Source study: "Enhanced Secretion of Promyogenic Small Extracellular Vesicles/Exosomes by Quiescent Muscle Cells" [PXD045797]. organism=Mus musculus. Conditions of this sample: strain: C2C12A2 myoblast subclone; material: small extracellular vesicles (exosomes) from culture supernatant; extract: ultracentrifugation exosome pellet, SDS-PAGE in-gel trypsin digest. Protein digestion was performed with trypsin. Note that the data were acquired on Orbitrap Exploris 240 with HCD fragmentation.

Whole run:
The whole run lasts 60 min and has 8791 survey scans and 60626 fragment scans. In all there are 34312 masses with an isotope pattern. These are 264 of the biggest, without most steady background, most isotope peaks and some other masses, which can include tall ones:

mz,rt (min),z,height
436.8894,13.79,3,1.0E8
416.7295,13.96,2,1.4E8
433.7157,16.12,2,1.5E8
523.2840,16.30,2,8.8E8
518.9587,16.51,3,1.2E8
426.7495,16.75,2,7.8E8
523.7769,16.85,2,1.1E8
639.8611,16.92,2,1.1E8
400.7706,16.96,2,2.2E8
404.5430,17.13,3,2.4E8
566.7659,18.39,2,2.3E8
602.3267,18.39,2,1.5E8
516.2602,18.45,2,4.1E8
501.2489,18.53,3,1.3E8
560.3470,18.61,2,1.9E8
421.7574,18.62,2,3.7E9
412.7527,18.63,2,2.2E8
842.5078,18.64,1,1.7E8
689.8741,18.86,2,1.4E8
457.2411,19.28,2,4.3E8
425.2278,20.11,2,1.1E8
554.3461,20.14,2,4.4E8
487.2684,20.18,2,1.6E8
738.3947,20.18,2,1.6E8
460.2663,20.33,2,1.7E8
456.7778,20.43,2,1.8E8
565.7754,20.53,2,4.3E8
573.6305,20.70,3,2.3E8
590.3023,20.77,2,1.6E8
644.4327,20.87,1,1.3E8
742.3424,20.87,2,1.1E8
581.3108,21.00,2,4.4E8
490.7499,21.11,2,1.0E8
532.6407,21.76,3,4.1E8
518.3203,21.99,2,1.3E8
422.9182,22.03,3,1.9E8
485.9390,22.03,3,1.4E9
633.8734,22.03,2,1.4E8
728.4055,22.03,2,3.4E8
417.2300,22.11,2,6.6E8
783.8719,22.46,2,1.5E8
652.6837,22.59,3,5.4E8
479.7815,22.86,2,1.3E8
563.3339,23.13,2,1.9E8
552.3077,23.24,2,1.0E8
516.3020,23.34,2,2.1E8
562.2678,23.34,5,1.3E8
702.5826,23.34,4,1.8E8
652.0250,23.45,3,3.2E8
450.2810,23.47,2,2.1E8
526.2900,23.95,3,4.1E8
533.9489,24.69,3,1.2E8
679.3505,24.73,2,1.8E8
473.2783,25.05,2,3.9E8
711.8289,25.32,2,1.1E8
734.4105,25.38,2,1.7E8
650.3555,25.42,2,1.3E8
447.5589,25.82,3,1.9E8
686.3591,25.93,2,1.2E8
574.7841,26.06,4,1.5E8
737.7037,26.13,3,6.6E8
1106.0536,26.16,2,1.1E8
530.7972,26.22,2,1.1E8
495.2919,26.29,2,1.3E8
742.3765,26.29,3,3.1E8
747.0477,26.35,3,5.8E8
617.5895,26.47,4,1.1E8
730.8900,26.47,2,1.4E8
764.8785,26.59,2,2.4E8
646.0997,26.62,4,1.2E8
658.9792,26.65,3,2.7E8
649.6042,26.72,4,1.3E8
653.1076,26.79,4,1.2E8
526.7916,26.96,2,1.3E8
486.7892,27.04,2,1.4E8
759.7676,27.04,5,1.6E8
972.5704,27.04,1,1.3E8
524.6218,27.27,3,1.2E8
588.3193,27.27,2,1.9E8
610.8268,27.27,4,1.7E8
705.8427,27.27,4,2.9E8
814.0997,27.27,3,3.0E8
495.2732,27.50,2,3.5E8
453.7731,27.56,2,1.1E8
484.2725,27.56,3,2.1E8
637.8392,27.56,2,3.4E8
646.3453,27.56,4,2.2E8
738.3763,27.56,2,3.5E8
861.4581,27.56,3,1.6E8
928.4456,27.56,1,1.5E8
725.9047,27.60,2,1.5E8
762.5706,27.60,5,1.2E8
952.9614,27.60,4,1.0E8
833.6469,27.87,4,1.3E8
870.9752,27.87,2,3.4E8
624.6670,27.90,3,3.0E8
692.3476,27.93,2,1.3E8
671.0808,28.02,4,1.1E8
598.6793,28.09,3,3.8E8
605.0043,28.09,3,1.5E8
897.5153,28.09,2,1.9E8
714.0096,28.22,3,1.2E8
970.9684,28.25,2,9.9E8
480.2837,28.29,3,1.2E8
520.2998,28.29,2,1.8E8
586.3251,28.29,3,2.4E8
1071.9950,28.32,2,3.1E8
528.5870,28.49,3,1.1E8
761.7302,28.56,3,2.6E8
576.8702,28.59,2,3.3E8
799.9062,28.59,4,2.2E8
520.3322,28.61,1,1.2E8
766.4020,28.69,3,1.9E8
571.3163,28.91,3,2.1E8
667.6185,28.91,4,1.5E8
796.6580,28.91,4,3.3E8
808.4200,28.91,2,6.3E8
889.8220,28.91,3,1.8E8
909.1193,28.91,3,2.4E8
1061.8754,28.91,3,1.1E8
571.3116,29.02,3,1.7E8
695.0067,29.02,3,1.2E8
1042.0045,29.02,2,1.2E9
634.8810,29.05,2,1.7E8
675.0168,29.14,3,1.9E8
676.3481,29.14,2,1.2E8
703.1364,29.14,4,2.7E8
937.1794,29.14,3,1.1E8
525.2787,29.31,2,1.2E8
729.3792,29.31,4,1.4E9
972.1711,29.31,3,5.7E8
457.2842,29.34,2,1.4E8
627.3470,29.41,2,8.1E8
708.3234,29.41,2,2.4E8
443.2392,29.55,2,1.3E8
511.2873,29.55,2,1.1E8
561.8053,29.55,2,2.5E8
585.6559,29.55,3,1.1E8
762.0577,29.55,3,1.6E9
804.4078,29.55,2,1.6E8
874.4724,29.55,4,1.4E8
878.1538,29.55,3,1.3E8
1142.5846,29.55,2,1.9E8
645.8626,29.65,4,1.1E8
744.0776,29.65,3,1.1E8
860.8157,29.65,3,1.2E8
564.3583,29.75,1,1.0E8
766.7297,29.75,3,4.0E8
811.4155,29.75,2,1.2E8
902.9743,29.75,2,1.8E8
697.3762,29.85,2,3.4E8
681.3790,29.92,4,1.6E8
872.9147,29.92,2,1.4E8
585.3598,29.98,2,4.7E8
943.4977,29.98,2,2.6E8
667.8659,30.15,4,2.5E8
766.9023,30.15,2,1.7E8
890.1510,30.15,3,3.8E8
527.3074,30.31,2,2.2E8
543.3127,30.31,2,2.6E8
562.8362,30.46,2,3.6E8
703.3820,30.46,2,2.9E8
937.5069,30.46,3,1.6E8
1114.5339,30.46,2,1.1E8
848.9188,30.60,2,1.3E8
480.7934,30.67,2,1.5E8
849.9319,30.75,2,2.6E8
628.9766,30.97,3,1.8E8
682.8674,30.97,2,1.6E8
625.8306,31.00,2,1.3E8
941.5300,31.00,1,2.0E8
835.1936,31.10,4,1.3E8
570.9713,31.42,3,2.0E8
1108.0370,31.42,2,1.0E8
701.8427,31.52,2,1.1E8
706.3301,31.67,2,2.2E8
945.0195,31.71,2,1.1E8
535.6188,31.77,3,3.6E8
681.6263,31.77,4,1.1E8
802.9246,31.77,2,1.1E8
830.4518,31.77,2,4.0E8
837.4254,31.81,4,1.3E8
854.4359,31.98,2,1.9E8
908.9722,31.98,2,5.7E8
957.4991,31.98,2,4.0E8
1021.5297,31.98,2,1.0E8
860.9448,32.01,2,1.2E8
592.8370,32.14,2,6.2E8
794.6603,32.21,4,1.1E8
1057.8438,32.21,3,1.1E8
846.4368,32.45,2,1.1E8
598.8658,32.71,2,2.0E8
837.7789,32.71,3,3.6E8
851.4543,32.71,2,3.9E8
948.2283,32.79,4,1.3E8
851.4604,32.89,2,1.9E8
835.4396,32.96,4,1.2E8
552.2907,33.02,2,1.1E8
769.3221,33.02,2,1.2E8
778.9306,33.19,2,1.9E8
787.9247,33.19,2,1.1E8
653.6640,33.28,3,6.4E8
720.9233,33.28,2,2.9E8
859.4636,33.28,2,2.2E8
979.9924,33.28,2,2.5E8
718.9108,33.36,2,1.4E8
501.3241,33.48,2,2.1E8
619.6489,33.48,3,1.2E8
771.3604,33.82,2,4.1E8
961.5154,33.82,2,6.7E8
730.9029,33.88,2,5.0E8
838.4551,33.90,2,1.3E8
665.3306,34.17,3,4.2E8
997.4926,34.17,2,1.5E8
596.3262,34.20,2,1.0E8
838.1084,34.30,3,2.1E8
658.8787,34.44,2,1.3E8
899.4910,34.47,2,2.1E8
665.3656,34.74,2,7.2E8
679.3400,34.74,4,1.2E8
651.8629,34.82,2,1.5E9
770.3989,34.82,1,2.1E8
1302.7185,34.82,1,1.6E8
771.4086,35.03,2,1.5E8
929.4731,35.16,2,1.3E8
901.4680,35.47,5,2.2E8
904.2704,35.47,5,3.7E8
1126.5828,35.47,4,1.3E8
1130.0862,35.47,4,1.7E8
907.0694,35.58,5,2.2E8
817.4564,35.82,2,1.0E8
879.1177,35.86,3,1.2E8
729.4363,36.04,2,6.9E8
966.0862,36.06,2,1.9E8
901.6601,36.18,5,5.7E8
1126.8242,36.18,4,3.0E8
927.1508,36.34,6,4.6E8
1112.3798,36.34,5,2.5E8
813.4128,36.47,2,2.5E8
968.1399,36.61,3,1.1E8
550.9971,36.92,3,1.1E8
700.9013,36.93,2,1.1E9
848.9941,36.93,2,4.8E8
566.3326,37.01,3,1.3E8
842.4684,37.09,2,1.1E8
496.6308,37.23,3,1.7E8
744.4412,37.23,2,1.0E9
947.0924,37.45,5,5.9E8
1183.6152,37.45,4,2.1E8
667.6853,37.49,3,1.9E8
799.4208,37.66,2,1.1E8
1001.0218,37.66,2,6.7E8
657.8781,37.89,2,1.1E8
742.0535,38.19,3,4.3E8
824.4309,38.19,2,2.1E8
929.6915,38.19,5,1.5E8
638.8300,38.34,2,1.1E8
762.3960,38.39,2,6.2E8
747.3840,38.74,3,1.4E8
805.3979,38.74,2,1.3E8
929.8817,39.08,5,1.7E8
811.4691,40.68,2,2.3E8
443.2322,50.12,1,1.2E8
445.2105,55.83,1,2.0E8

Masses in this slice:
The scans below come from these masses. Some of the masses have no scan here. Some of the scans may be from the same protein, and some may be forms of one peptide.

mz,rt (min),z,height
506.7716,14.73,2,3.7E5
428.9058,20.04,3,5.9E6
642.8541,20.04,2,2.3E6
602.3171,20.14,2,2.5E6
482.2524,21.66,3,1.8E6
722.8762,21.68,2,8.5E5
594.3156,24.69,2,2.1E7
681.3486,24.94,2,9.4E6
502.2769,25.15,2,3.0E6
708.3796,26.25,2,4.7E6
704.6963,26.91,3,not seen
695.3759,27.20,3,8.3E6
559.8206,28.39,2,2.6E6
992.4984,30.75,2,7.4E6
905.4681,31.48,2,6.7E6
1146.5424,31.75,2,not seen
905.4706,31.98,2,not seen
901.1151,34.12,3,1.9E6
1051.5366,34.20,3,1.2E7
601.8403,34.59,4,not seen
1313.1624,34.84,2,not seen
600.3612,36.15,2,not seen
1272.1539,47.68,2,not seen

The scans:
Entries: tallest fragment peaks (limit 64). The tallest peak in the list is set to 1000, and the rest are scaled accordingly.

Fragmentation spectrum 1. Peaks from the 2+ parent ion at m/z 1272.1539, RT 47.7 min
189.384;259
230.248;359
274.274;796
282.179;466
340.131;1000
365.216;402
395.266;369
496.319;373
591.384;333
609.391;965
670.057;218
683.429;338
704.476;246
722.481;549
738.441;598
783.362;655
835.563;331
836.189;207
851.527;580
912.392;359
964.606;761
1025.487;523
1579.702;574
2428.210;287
Top hit: LLPAITLLEPVEGEAAEELSQC[+71.0371]F [good]
Protein: DNA-directed RNA polymerases I and III subunit RPAC1 (Polr1c, P52432)
Interpreted peaks: 282.179 [internal-LPA], 340.131 [y2], 395.266 [b4], 591.384 [b6-H2O], 609.391 [b6], 704.476 [b7-H2O], 722.481 [b7], 835.563 [b8], 964.606 [b9], 1579.702 [y14]

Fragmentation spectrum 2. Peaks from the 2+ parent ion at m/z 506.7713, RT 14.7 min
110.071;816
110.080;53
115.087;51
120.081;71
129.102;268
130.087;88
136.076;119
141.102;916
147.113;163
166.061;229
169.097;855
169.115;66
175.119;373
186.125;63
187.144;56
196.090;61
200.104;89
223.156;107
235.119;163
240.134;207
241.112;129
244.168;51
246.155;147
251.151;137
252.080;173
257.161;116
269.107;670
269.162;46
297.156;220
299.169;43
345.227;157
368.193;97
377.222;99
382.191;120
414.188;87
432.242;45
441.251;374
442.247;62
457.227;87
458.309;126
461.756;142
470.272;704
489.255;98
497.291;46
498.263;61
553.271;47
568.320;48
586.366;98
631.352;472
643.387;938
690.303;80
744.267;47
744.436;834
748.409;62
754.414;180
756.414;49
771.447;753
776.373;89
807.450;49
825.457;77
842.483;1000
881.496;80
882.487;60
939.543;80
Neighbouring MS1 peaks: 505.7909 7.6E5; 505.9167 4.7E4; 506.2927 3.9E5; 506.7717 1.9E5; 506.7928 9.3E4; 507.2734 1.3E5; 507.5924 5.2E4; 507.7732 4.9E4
Top hit: MHLSQIQR [fair]
Protein: Eukaryotic translation initiation factor 3 subunit A (Eif3a, P23116), if the peptide is right
Interpreted peaks: 110.071 [imm H], 175.119 [y1], 241.112 [a2], 269.107 [b2], 382.191 [b3], 432.242 [y7-H2O 2+], 441.251 [y7 2+], 498.263 [p-NH3 2+], 631.352 [y5], 744.436 [y6], 881.496 [y7]

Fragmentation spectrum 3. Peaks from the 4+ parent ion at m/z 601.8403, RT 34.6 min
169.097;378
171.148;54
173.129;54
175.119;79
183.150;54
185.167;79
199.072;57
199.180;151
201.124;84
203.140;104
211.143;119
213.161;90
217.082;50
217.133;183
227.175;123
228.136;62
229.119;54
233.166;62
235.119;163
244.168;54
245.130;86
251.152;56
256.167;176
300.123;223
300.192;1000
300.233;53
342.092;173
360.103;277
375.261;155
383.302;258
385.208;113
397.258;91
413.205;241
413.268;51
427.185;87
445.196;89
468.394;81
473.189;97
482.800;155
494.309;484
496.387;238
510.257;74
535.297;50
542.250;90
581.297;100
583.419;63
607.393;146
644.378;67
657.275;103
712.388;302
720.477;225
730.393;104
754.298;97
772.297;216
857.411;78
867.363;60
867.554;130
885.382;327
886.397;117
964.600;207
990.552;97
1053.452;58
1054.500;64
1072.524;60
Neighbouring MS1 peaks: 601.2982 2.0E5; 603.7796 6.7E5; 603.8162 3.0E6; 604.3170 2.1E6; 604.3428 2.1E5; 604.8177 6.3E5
Top hit: AALLNAVLHSAYSEPFLLPHLK [good]
Protein: Nucleolar protein 11 (Nol11, Q8BJW5)
Interpreted peaks: 256.167 [b3], 397.258 [y3], 482.800 [y8 2+], 494.309 [y4], 607.393 [y5], 720.477 [y6], 867.554 [y7], 964.600 [y8]

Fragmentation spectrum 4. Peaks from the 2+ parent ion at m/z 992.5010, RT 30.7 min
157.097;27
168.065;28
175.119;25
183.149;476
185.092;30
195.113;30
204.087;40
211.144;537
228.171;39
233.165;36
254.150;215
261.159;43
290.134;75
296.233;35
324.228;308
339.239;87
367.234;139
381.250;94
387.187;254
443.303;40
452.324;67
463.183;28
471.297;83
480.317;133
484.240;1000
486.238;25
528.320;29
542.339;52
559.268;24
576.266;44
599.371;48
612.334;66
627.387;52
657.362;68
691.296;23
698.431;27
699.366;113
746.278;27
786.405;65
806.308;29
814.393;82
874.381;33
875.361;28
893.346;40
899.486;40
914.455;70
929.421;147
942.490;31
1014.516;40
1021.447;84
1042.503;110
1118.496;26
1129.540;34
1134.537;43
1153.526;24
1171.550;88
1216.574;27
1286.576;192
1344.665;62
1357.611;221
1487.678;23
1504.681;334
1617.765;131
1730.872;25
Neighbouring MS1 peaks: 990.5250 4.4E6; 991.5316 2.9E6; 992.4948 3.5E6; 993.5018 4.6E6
Top hit: GVPIIFADELDDSKPPPSS [firm]
Protein: Dystroglycan 1 (Dag1, Q62165)
Interpreted peaks: 157.097 [b2], 183.149 [internal-PI-CO], 185.092 [internal-PS], 195.113 [internal-PP], 211.144 [internal-PI], 233.165 [internal-IF-CO], 254.150 [b3], 261.159 [internal-IF], 290.134 [y3], 324.228 [internal-PII], 339.239 [a4], 367.234 [b4], 387.187 [y4], 452.324 [a5], 463.183 [internal-FADE], 471.297 [internal-PIIF], 480.317 [b5], 484.240 [y5], 612.334 [y6], 627.387 [b6], 657.362 [internal-PIIFAD], 699.366 [y7], 814.393 [y8], 914.455 [y17 2+], 929.421 [y9], 942.490 [b9], 1042.503 [y10], 1153.526 [y11-H2O], 1171.550 [y11], 1286.576 [y12], 1357.611 [y13], 1504.681 [y14], 1617.765 [y15]

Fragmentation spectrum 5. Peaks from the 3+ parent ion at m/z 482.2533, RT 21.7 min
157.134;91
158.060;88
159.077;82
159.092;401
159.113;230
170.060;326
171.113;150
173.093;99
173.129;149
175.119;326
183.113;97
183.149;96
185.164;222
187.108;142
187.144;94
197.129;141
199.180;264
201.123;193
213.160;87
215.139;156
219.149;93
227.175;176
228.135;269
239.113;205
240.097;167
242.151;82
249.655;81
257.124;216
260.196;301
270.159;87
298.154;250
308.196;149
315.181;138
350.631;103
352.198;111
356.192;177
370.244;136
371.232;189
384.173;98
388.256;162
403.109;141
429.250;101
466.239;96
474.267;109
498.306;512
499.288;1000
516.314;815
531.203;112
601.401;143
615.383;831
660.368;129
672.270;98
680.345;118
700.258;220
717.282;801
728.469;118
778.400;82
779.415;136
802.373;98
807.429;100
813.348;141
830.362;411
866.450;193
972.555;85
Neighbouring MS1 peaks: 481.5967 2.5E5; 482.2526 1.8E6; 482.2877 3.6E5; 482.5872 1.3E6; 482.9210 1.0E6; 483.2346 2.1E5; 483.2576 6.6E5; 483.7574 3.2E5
Top hit: WKDDGDLVQQLK [firm]
Protein: Retinoic acid early-inducible protein 1-epsilon (Raet1e, Q9CZQ6)
Interpreted peaks: 159.092 [imm W], 185.164 [internal-LV-CO], 213.160 [internal-LV], 228.135 [internal-VQ], 242.151 [internal-QL], 257.124 [internal-QQ], 260.196 [y2], 298.154 [b2-NH3], 308.196 [y5 2+], 315.181 [b2], 350.631 [b6-NH3 2+], 356.192 [internal-VQQ], 370.244 [y3-H2O], 371.232 [y3-NH3], 388.256 [y3], 403.109 [internal-DDGD], 498.306 [y4-H2O], 499.288 [y4-NH3], 516.314 [y4], 615.383 [y5], 700.258 [b6-NH3], 717.282 [b6], 728.469 [y6], 802.373 [a7], 813.348 [b7-NH3], 830.362 [b7]

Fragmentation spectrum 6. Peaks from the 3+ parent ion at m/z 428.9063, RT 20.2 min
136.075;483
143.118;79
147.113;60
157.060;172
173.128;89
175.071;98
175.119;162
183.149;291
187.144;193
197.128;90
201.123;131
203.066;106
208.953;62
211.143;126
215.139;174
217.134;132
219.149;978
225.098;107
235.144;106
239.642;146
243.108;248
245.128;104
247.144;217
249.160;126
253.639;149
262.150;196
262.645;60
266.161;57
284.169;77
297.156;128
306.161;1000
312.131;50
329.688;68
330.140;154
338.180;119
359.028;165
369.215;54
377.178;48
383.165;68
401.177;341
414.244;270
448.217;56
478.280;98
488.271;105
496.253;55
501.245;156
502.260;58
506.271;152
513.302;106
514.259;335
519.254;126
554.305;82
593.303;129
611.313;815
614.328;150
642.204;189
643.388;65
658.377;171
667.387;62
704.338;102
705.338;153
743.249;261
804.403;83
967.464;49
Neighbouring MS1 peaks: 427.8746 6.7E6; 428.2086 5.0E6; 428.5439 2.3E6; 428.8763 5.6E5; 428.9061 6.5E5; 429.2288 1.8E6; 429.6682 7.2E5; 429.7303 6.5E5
Top hit: FLHGVIVAADSR [good]
Protein: Proteasome subunit beta type-5 (Psmb5, O55234)
Interpreted peaks: 175.119 [y1], 245.128 [y2-NH3], 262.150 [y2], 377.178 [y3], 448.217 [y4], 501.245 [y5-H2O], 519.254 [y5], 554.305 [b5], 667.387 [b6]

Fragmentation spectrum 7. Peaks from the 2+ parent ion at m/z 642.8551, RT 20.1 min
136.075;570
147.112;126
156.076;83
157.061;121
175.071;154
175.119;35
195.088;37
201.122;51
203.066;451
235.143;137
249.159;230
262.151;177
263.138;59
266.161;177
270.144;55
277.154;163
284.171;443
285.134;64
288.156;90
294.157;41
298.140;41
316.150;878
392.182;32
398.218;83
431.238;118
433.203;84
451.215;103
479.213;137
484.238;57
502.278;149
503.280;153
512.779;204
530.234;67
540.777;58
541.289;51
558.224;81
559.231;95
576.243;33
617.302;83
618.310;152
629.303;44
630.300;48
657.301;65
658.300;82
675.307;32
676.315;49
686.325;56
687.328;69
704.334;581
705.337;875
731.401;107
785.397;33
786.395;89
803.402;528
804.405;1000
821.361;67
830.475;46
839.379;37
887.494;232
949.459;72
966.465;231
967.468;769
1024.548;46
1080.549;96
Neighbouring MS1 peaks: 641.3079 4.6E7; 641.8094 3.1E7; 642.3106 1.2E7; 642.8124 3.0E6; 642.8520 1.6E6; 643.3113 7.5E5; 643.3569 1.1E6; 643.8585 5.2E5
Top hit: FLHGVIVAADSR [good]
Protein: Proteasome subunit beta type-5 (Psmb5, O55234)
Interpreted peaks: 175.119 [y1], 262.151 [y2], 398.218 [b3], 503.280 [b10-H2O 2+], 512.779 [y10 2+], 618.310 [y6], 731.401 [y7], 830.475 [y8], 887.494 [y9], 1024.548 [y10]
Probable co-eluting peptide: SDLYVSDAFHK, 2+, precursor 641.31. Ions: 147.112 [y1], 203.066 [b2], 284.171 [y2], 316.150 [b3], 431.238 [y3], 479.213 [b4], 502.278 [y4], 617.302 [y5], 704.334 [y6], 803.402 [y7], 966.465 [y8]

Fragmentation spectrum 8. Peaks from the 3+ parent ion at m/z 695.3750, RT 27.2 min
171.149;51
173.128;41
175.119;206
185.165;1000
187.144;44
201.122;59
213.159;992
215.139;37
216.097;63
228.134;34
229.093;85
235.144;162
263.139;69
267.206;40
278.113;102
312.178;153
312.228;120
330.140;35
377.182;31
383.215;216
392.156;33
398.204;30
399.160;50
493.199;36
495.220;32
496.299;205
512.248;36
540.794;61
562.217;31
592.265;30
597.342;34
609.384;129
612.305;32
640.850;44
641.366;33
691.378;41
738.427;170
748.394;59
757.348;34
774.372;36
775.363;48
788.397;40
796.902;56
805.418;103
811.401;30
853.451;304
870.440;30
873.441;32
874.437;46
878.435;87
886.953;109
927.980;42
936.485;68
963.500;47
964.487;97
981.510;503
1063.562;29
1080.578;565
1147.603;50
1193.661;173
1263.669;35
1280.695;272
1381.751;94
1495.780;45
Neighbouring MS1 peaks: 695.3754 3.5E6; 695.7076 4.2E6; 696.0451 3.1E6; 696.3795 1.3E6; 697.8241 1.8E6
Top hit: VLVYNNTSIVQDEILAHR [firm]
Protein: DNA-directed RNA polymerases I and III subunit RPAC1 (Polr1c, P52432)
Interpreted peaks: 173.128 [internal-SI-CO], 175.119 [y1], 185.165 [a2], 201.122 [internal-SI], 213.159 [b2], 216.097 [internal-NT], 228.134 [internal-VQ], 229.093 [internal-NN], 235.144 [internal-VY-CO], 263.139 [internal-VY], 278.113 [internal-YN], 312.178 [y2], 312.228 [b3], 330.140 [internal-NNT], 377.182 [internal-VYN], 383.215 [y3], 392.156 [internal-YNN], 496.299 [y4], 540.794 [y9 2+], 609.384 [y5], 640.850 [y11 2+], 691.378 [y12 2+], 738.427 [y6], 748.394 [y13 2+], 796.902 [y14-NH3 2+], 805.418 [y14 2+], 853.451 [y7], 873.441 [b8-H2O], 874.437 [b8-NH3], 878.435 [y15-NH3 2+], 886.953 [y15 2+], 936.485 [y16 2+], 963.500 [y8-H2O], 964.487 [y8-NH3], 981.510 [y8], 1063.562 [y9-NH3], 1080.578 [y9], 1193.661 [y10], 1263.669 [y11-NH3], 1280.695 [y11], 1381.751 [y12], 1495.780 [y13]

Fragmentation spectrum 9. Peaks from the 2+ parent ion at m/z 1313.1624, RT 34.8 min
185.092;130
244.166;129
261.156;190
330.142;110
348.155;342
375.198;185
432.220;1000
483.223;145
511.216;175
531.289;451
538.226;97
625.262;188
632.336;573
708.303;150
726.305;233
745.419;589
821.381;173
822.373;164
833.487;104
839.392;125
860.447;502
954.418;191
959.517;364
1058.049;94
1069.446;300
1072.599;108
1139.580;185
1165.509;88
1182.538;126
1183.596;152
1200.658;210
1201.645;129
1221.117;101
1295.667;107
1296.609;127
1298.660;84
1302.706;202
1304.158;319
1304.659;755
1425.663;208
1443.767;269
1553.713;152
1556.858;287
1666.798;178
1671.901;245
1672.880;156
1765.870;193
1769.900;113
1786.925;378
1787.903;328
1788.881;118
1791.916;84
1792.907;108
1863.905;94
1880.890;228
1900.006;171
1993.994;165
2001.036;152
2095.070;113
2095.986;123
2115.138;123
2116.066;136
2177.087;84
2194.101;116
Top hit: SPYYNTIDDLKDQIVDLTVGNNK [good]
Protein: Keratin, type I cytoskeletal 9 (KRT9, P35527, Homo sapiens) (or a close relative), a common contaminant
Interpreted peaks: 185.092 [b2], 261.156 [y2], 330.142 [b3-H2O], 348.155 [b3], 375.198 [y3], 432.220 [y4], 483.223 [a4], 511.216 [b4], 531.289 [y5], 538.226 [internal-PYYN], 625.262 [b5], 632.336 [y6], 708.303 [b6-H2O], 726.305 [b6], 745.419 [y7], 821.381 [b7-H2O], 822.373 [b7-NH3], 839.392 [b7], 860.447 [y8], 954.418 [b8], 959.517 [y9], 1058.049 [y19 2+], 1069.446 [b9], 1072.599 [y10], 1139.580 [y20 2+], 1165.509 [b10-NH3], 1182.538 [b10], 1200.658 [y11], 1221.117 [y21 2+], 1298.660 [y12-NH3], 1304.158 [p-H2O 2+], 1304.659 [p-H2O 2+ isotope], 1425.663 [b12], 1443.767 [y13], 1553.713 [b13], 1556.858 [y14], 1666.798 [b14], 1671.901 [y15], 1765.870 [b15], 1769.900 [y16-NH3], 1786.925 [y16], 1880.890 [b16], 1900.006 [y17], 1993.994 [b17], 2001.036 [y18], 2177.087 [b19-NH3], 2194.101 [b19]

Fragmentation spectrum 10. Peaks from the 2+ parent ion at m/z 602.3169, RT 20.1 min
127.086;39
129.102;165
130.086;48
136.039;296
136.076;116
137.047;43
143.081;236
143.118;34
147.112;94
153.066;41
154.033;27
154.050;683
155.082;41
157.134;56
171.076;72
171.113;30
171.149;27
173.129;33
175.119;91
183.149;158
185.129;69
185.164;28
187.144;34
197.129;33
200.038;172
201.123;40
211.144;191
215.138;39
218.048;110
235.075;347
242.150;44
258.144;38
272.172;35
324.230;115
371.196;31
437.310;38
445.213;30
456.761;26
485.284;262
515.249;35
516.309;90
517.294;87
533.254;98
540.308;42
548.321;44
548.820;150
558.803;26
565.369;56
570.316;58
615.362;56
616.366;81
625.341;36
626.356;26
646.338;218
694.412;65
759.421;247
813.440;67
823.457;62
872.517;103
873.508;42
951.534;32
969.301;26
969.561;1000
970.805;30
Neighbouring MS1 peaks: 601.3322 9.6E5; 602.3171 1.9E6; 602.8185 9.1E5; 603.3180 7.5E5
Top hit: SM[+15.9949]PLILQEEK [firm]
Protein: Dystroglycan 1 (Dag1, Q62165)
Interpreted peaks: 129.102 [y1-H2O], 130.086 [y1-NH3], 147.112 [y1], 171.076 [b2-CH4SO], 235.075 [b2], 258.144 [y2-H2O], 324.230 [internal-PLI], 437.310 [internal-PLIL], 445.213 [b4], 485.284 [y8 2+], 515.249 [y4-H2O], 533.254 [y4], 558.803 [y9 2+], 565.369 [internal-PLILQ], 570.316 [p-CH4SO 2+], 646.338 [y5], 694.412 [internal-PLILQE], 759.421 [y6], 872.517 [y7], 951.534 [y8-H2O], 969.561 [y8]

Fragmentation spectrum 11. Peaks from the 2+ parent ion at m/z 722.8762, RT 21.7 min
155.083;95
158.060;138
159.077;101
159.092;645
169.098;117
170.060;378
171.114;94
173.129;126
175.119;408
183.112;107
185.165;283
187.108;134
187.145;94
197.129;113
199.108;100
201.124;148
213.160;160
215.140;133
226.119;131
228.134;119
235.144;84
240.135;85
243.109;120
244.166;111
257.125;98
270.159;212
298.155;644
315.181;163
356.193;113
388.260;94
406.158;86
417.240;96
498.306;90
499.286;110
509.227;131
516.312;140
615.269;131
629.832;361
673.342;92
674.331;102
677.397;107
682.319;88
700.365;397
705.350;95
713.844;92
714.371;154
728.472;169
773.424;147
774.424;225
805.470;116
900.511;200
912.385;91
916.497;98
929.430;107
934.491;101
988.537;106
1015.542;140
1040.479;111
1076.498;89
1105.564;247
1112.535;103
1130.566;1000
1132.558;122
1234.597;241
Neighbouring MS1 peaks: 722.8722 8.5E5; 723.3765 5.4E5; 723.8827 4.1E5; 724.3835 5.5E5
The same neutral mass as scan 5, at another charge and at about the same time. Recurring here: that scan's b2, y3, y4 and y6.
Top hit: WKDDGDLVQQLK [firm]
Protein: Retinoic acid early-inducible protein 1-epsilon (Raet1e, Q9CZQ6)
Interpreted peaks: 159.092 [imm W], 298.155 [b2-NH3], 315.181 [b2], 356.193 [internal-VQQ], 388.260 [y3], 498.306 [y4-H2O], 499.286 [y4-NH3], 516.312 [y4], 629.832 [y11 2+], 714.371 [p-NH3 2+], 728.472 [y6], 900.511 [y8], 929.430 [b8], 1015.542 [y9], 1040.479 [b9-NH3], 1130.566 [y10]

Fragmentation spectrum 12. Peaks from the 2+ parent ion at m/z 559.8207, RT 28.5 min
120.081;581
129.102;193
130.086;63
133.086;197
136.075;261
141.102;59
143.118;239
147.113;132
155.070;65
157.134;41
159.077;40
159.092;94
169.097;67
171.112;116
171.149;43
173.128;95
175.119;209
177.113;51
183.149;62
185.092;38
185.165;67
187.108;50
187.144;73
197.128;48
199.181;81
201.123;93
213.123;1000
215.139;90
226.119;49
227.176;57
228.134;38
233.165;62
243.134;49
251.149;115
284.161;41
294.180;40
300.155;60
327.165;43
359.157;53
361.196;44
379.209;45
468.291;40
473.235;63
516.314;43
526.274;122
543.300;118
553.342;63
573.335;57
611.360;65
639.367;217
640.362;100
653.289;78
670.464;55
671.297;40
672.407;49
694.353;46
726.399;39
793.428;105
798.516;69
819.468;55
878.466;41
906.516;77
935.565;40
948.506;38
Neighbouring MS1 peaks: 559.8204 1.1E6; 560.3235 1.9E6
Top hit: HLQFIPVAPP [firm]
Protein: Dystroglycan 1 (Dag1, Q62165)
Interpreted peaks: 120.081 [imm F], 213.123 [y2], 251.149 [b2], 284.161 [y3], 361.196 [b3-H2O], 379.209 [b3], 526.274 [b4], 639.367 [b5], 906.516 [b8]

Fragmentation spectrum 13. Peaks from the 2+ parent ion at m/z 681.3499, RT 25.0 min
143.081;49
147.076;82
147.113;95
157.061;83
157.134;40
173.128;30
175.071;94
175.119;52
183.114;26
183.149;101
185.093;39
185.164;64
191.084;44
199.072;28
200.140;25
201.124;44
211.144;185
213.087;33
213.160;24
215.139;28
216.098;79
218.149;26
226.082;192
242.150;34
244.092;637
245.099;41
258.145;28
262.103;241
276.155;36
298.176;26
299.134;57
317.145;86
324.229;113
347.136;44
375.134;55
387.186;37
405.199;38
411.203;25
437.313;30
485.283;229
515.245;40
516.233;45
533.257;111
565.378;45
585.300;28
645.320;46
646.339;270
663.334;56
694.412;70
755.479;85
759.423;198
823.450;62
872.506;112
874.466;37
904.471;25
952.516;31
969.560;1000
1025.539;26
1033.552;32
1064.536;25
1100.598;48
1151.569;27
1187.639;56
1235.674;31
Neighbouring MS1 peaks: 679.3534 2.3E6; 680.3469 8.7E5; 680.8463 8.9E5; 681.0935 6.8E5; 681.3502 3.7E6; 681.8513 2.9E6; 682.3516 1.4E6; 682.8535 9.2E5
Against scan 10, this peptide measures about 158.07 Da heavier. Shared peaks include that scan's y1, y4, y5, y6, y7, y8 and y8 2+.
Top hit: SSSMPLILQEEK [firm]
Protein: Dystroglycan 1 (Dag1, Q62165)
Interpreted peaks: 147.076 [a2], 147.113 [y1], 157.061 [b2-H2O], 175.071 [b2], 183.149 [internal-PL-CO], 211.144 [internal-PL], 242.150 [internal-LQ], 244.092 [b3-H2O], 258.145 [y2-H2O], 262.103 [b3], 276.155 [y2], 324.229 [internal-PLI], 375.134 [b4-H2O], 387.186 [y3-H2O], 405.199 [y3], 437.313 [internal-PLIL], 485.283 [y8 2+], 515.245 [y4-H2O], 516.233 [y4-NH3], 533.257 [y4], 646.339 [y5], 694.412 [internal-PLILQE], 759.423 [y6], 872.506 [y7], 969.560 [y8], 1100.598 [y9], 1187.639 [y10]

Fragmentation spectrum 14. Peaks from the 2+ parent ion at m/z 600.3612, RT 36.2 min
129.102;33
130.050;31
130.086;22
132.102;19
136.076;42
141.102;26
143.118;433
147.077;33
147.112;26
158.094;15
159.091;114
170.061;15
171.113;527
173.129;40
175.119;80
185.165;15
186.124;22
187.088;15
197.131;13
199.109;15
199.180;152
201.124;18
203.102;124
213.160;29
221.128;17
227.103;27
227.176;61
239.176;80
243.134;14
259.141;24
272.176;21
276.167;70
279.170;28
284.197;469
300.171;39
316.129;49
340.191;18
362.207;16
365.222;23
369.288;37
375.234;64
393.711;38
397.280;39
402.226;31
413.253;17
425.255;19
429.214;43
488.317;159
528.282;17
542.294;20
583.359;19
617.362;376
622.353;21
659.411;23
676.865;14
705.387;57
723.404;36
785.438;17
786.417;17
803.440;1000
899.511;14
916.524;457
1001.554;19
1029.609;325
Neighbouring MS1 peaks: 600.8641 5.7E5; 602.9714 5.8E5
Top hit: AVLLWELVTR [firm]
Protein: Scaffold protein ILK (Ilk, O55222)
Interpreted peaks: 143.118 [a2], 158.094 [y1-NH3], 159.091 [imm W], 171.113 [b2], 173.129 [internal-VT-CO], 175.119 [y1], 185.165 [internal-VL-CO], 199.180 [internal-LL-CO], 201.124 [internal-VT], 213.160 [internal-VL], 227.176 [internal-LL], 243.134 [internal-EL], 259.141 [y2-NH3], 272.176 [internal-LW-CO], 276.167 [y2], 284.197 [b3], 300.171 [internal-LW], 316.129 [internal-WE], 369.288 [a4], 375.234 [y3], 393.711 [y6-NH3 2+], 397.280 [b4], 402.226 [y6 2+], 413.253 [internal-LLW], 429.214 [internal-LWE], 488.317 [y4], 528.282 [internal-WELV], 542.294 [internal-LLWE], 583.359 [b5], 617.362 [y5], 786.417 [y6-NH3], 803.440 [y6], 916.524 [y7], 1029.609 [y8]

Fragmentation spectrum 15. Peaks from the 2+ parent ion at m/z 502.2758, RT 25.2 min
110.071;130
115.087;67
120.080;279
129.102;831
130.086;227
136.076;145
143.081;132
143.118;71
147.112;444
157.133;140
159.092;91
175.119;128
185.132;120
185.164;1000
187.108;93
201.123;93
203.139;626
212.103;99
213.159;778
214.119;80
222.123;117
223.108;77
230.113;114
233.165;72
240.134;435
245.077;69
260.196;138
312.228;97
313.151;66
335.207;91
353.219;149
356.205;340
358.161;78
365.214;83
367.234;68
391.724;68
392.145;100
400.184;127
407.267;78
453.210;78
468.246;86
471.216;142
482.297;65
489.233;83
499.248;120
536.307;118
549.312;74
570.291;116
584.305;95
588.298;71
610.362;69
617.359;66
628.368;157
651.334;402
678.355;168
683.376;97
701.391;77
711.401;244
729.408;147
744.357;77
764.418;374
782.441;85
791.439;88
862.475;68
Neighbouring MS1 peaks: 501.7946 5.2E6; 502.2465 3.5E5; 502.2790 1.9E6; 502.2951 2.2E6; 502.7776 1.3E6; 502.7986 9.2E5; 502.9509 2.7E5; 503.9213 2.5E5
Top hit: [-17.0265]-QKIDEFLK [firm]
Protein: Retinoic acid early-inducible protein 1-epsilon (Raet1e, Q9CZQ6) (or a close relative)
Interpreted peaks: 120.080 [imm F], 129.102 [y1-H2O], 130.086 [y1-NH3], 147.112 [y1], 222.123 [b2-H2O], 223.108 [b2-NH3], 240.134 [b2], 260.196 [y2], 335.207 [b3-H2O], 353.219 [b3], 358.161 [internal-IDE], 392.145 [internal-DEF], 407.267 [y3], 468.246 [b4], 536.307 [y4], 651.334 [y5], 744.357 [b6], 764.418 [y6]

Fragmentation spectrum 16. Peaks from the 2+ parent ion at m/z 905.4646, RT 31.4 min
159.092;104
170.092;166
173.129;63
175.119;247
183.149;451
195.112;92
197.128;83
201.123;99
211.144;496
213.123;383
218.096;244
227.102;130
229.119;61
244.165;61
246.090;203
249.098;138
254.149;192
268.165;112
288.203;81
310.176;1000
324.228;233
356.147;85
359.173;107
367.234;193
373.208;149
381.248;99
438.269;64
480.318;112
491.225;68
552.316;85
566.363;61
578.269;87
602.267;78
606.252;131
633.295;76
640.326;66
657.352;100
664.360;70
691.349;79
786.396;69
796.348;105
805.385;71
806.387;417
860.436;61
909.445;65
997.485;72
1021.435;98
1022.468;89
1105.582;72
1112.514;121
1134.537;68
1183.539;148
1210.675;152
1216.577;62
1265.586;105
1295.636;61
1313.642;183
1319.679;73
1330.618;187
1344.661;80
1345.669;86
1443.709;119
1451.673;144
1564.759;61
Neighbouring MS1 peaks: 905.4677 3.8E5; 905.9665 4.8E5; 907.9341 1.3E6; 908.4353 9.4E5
Relative to scan 4, the neutral mass is about 174.07 Da lighter. The peaks in common include that scan's b3, b4 and b5. Moved by the same mass: scan 4's y5 to 310.176 (y3 here), y6 to 438.269 (y4 here), y8 to 640.326 (y6 here), y11 to 997.485 (y9 here), y12 to 1112.514 (y10 here).
Top hit: GVPIIFADELDDSKPPP [firm]
Protein: Dystroglycan 1 (Dag1, Q62165)
Interpreted peaks: 195.112 [y2-H2O], 213.123 [y2], 254.149 [b3], 310.176 [y3], 324.228 [internal-PII], 367.234 [b4], 438.269 [y4], 480.318 [b5], 640.326 [y6], 997.485 [y9], 1112.514 [y10], 1183.539 [y11], 1330.618 [y12], 1443.709 [y13]

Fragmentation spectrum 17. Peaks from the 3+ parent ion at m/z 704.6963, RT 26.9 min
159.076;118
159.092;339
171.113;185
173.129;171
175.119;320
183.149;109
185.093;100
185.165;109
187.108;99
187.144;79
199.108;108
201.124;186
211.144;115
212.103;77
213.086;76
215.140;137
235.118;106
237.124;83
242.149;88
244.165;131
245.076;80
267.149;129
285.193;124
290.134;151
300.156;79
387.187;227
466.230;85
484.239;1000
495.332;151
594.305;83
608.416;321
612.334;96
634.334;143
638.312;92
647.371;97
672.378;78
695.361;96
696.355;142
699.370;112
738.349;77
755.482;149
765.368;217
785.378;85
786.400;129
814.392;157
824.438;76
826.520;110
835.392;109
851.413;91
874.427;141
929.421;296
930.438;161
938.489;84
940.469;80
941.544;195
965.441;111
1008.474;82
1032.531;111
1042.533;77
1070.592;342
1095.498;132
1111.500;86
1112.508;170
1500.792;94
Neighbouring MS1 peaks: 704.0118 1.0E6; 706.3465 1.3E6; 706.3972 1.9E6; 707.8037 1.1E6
Against scan 4, the neutral mass is about 128.08 Da heavier. The peaks in common include that scan's y3, y4, y5, y6, y7, y8 and y9. Shifted by that mass: scan 4's b6 to 755.482 (b7 here), b9 to 1070.592 (b10 here).
Top hit: KGVPIIFADELDDSKPPPSS [firm]
Protein: Dystroglycan 1 (Dag1, Q62165)
Interpreted peaks: 285.193 [b3], 290.134 [y3], 387.187 [y4], 466.230 [y5-H2O], 484.239 [y5], 495.332 [b5], 608.416 [b6], 612.334 [y6], 699.370 [y7], 755.482 [b7], 814.392 [y8], 826.520 [b8], 929.421 [y9], 941.544 [b9], 1070.592 [b10]

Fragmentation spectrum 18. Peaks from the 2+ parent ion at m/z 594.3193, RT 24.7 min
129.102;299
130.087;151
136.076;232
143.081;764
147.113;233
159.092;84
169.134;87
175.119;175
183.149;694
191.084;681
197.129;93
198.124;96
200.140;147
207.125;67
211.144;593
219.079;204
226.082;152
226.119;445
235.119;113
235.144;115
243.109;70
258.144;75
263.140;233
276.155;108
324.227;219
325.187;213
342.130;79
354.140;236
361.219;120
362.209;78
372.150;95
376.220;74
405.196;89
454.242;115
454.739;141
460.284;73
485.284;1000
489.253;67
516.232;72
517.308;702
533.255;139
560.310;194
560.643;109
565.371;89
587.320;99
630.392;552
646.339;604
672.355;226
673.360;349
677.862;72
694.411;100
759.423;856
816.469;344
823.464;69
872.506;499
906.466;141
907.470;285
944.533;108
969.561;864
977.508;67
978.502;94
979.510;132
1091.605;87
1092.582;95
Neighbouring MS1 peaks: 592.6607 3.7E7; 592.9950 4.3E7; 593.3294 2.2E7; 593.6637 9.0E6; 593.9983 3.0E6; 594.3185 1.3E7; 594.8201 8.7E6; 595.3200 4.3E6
Compared with scan 10, the neutral mass is about 16.00 Da lighter. Recurring here: that scan's y1, y4, y5, y6, y7, y8 and y8 2+. Shifted by that mass: that scan's b2 to 219.079.
Top hit: SMPLILQEEK [firm]
Protein: Dystroglycan 1 (Dag1, Q62165)
Interpreted peaks: 129.102 [y1-H2O], 130.087 [y1-NH3], 147.113 [y1], 191.084 [a2], 219.079 [b2], 258.144 [y2-H2O], 276.155 [y2], 324.227 [internal-PLI], 405.196 [y3], 485.284 [y8 2+], 516.232 [y4-NH3], 533.255 [y4], 565.371 [internal-PLILQ], 646.339 [y5], 694.411 [internal-PLILQE], 759.423 [y6], 872.506 [y7], 969.561 [y8]

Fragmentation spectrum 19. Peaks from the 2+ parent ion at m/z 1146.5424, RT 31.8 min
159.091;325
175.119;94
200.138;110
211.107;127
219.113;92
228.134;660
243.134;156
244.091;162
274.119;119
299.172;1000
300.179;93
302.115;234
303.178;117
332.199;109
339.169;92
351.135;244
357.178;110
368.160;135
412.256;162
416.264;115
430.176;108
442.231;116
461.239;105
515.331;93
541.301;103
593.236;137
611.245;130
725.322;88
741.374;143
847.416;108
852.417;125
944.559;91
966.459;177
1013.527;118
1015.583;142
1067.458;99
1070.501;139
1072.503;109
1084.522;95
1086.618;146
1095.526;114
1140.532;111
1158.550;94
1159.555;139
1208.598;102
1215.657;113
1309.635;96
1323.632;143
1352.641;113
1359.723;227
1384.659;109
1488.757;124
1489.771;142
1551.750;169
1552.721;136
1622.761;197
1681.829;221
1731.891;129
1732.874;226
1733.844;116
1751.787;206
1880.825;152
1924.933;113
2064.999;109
Top hit: VQALEEANNDLENKIQDWY [firm]
Protein: Keratin, type I cytoskeletal 9 (KRT9, P35527, Homo sapiens) (or a close relative), a common contaminant
Interpreted peaks: 159.091 [imm W], 200.138 [a2], 211.107 [b2-NH3], 228.134 [b2], 243.134 [internal-LE], 244.091 [internal-EN], 274.119 [internal-DW-CO], 299.172 [b3], 302.115 [internal-DW], 339.169 [internal-LEN-H2O], 357.178 [internal-LEN], 368.160 [y2], 412.256 [b4], 442.231 [internal-QALE], 541.301 [b5], 593.236 [y4-H2O], 611.245 [y4], 741.374 [b7], 852.417 [y6], 966.459 [y7], 1067.458 [b10-NH3], 1095.526 [y8], 1208.598 [y9], 1323.632 [y10], 1551.750 [b14-NH3], 1622.761 [y13], 1681.829 [b15], 1751.787 [y14], 1880.825 [y15], 1924.933 [b17]

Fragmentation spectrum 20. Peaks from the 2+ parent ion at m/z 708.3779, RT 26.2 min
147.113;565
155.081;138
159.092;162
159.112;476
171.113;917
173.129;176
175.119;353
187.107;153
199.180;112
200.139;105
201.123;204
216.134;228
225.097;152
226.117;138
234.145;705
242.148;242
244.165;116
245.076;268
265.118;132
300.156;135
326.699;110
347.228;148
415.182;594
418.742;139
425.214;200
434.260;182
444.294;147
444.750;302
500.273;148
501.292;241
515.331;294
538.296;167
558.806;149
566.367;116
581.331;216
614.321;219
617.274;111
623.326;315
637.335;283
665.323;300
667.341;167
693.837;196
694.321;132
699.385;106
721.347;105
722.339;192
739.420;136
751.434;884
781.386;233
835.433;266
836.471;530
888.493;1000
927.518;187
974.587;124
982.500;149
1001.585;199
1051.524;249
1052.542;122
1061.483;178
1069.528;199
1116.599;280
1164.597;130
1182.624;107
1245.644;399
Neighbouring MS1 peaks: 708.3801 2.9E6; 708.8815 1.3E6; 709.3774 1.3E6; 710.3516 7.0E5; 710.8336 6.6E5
Top hit: AVEDIHGLFSLSK [firm]
Protein: Eukaryotic translation initiation factor 3 subunit A (Eif3a, P23116)
Interpreted peaks: 147.113 [y1], 171.113 [b2], 173.129 [internal-SL-CO], 201.123 [internal-SL], 216.134 [y2-H2O], 234.145 [y2], 245.076 [internal-ED], 300.156 [b3], 347.228 [y3], 415.182 [b4], 434.260 [y4], 444.750 [y8 2+], 501.292 [y9 2+], 558.806 [y10 2+], 581.331 [y5], 614.321 [y11-H2O 2+], 623.326 [y11 2+], 665.323 [b6], 722.339 [b7], 751.434 [y7], 835.433 [b8], 888.493 [y8], 982.500 [b9], 1001.585 [y9], 1051.524 [b10-H2O], 1069.528 [b10], 1116.599 [y10], 1164.597 [b11-H2O], 1182.624 [b11], 1245.644 [y11]

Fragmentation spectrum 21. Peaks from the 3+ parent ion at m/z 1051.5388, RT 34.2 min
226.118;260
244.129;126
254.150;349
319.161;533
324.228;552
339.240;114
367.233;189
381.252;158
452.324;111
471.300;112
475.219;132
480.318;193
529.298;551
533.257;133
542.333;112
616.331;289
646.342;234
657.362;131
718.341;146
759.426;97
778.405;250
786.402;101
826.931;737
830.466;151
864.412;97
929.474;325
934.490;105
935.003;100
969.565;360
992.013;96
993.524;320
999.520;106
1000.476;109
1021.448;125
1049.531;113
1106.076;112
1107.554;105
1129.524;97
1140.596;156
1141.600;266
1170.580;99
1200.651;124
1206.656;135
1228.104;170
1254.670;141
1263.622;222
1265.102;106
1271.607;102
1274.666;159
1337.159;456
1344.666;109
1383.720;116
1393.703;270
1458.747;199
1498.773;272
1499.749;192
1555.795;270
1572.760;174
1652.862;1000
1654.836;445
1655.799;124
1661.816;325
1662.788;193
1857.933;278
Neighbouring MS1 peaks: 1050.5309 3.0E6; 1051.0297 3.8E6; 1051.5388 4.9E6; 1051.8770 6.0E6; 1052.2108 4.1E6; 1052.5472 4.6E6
Against scan 4, the neutral mass is about 1168.61 Da heavier. Recurring here: that scan's b3, b4 and b5. Shifted by that mass, divided by the ion's charge: scan 4's y3 to 1458.747 (y13 here), y4 to 1555.795 (y14 here), y5 to 1652.862 (y15 here), y17 2+ to 1498.773 (y27 2+ here).
Top hit: GVPIIFADELDDSKPPPSSSMPLILQEEK [firm]
Protein: Dystroglycan 1 (Dag1, Q62165)
Interpreted peaks: 254.150 [b3], 324.228 [internal-PII], 339.240 [a4], 367.233 [b4], 452.324 [a5], 471.300 [internal-PIIF], 480.318 [b5], 533.257 [y4], 542.333 [internal-PIIFA], 646.342 [y5], 657.362 [internal-PIIFAD], 759.426 [y6], 778.405 [y14 2+], 826.931 [y15 2+], 934.490 [y17 2+], 969.565 [y8], 992.013 [y18 2+], 1049.531 [y19 2+], 1106.076 [y20 2+], 1170.580 [y21 2+], 1228.104 [y22 2+], 1263.622 [y23 2+], 1274.666 [y11], 1337.159 [y24 2+], 1344.666 [y12-NH3], 1393.703 [y25 2+], 1458.747 [y13], 1498.773 [y27 2+], 1555.795 [y14], 1652.862 [y15]

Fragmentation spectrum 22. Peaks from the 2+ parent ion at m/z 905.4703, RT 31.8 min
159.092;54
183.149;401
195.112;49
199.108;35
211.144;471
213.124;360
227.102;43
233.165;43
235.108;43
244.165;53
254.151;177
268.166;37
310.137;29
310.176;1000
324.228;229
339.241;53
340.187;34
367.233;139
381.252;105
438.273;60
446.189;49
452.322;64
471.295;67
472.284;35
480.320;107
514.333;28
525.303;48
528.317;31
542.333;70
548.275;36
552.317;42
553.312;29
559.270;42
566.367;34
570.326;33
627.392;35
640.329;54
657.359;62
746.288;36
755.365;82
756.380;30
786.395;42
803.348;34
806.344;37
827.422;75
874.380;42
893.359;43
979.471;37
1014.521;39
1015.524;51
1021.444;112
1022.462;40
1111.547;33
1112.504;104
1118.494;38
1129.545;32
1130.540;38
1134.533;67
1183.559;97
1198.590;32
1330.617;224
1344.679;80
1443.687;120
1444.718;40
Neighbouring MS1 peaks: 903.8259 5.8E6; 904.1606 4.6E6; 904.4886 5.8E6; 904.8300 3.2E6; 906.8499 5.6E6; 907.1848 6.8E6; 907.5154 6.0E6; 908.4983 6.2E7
The same precursor as scan 16 and at about the same time. Recurring here: that scan's y2, y3, y4, y6, y10, y11, y12 and y13.
Top hit: GVPIIFADELDDSKPPP [firm]
Protein: Dystroglycan 1 (Dag1, Q62165)
Interpreted peaks: 183.149 [internal-PI-CO], 195.112 [y2-H2O], 211.144 [internal-PI], 213.124 [y2], 254.151 [b3], 310.176 [y3], 324.228 [internal-PII], 339.241 [a4], 367.233 [b4], 438.273 [y4], 446.189 [internal-DDSK], 452.322 [a5], 471.295 [internal-PIIF], 480.320 [b5], 525.303 [y5], 542.333 [internal-PIIFA], 627.392 [b6], 640.329 [y6], 657.359 [internal-PIIFAD], 755.365 [y7], 827.422 [y15 2+], 979.471 [y9-H2O], 1112.504 [y10], 1183.559 [y11], 1330.617 [y12], 1443.687 [y13]

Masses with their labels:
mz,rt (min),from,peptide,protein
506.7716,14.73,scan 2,MHLSQIQR (uncertain),"Eif3a, if the peptide is right"
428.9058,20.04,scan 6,FLHGVIVAADSR,Psmb5
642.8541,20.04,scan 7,FLHGVIVAADSR,Psmb5
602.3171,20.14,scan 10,SM[+15.9949]PLILQEEK,Dag1
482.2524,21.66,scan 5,WKDDGDLVQQLK,Raet1e
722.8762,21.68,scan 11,WKDDGDLVQQLK,Raet1e
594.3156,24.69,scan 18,SMPLILQEEK,Dag1
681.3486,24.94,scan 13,SSSMPLILQEEK,Dag1
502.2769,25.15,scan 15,[-17.0265]-QKIDEFLK,Raet1e (or a close relative)
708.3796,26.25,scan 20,AVEDIHGLFSLSK,Eif3a
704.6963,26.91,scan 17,KGVPIIFADELDDSKPPPSS,Dag1
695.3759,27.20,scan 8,VLVYNNTSIVQDEILAHR,Polr1c
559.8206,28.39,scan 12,HLQFIPVAPP,Dag1
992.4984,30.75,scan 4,GVPIIFADELDDSKPPPSS,Dag1
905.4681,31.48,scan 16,GVPIIFADELDDSKPPP,Dag1
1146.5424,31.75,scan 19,VQALEEANNDLENKIQDWY,"KRT9 of Homo sapiens (or a close relative), a contaminant"
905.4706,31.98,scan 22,GVPIIFADELDDSKPPP,Dag1
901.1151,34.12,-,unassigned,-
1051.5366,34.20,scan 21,GVPIIFADELDDSKPPPSSSMPLILQEEK,Dag1
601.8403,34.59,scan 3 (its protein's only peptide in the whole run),AALLNAVLHSAYSEPFLLPHLK,Nol11 (rests on one peptide)
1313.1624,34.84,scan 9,SPYYNTIDDLKDQIVDLTVGNNK,"KRT9 of Homo sapiens (or a close relative), a contaminant"
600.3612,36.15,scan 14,AVLLWELVTR,Ilk
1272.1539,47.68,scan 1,LLPAITLLEPVEGEAAEELSQC[+71.0371]F,Polr1c

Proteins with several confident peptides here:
- Scans 1 and 8: 2 peptides of DNA-directed RNA polymerases I and III subunit RPAC1 (Polr1c, P52432). These scans cover residues 92-109 and 235-257 of its 346 residues.
- Scans 4, 10, 12, 13, 16, 17, 18, 21 and 22: 7 peptides of Dystroglycan 1 (Dag1, Q62165). These scans cover residues 713-722 and 792-821 of its 893 residues.
- Scans 5, 11 and 15: 2 peptides of Retinoic acid early-inducible protein 1-epsilon (Raet1e, Q9CZQ6). These scans cover residues 171-182 and 190-197 of its 251 residues. 1 of the peptides could also come from a close relative.
- Scans 9 and 19: 2 peptides of Keratin, type I cytoskeletal 9 (KRT9, P35527, Homo sapiens), a common contaminant. These scans cover residues 171-189 and 202-224 of its 623 residues.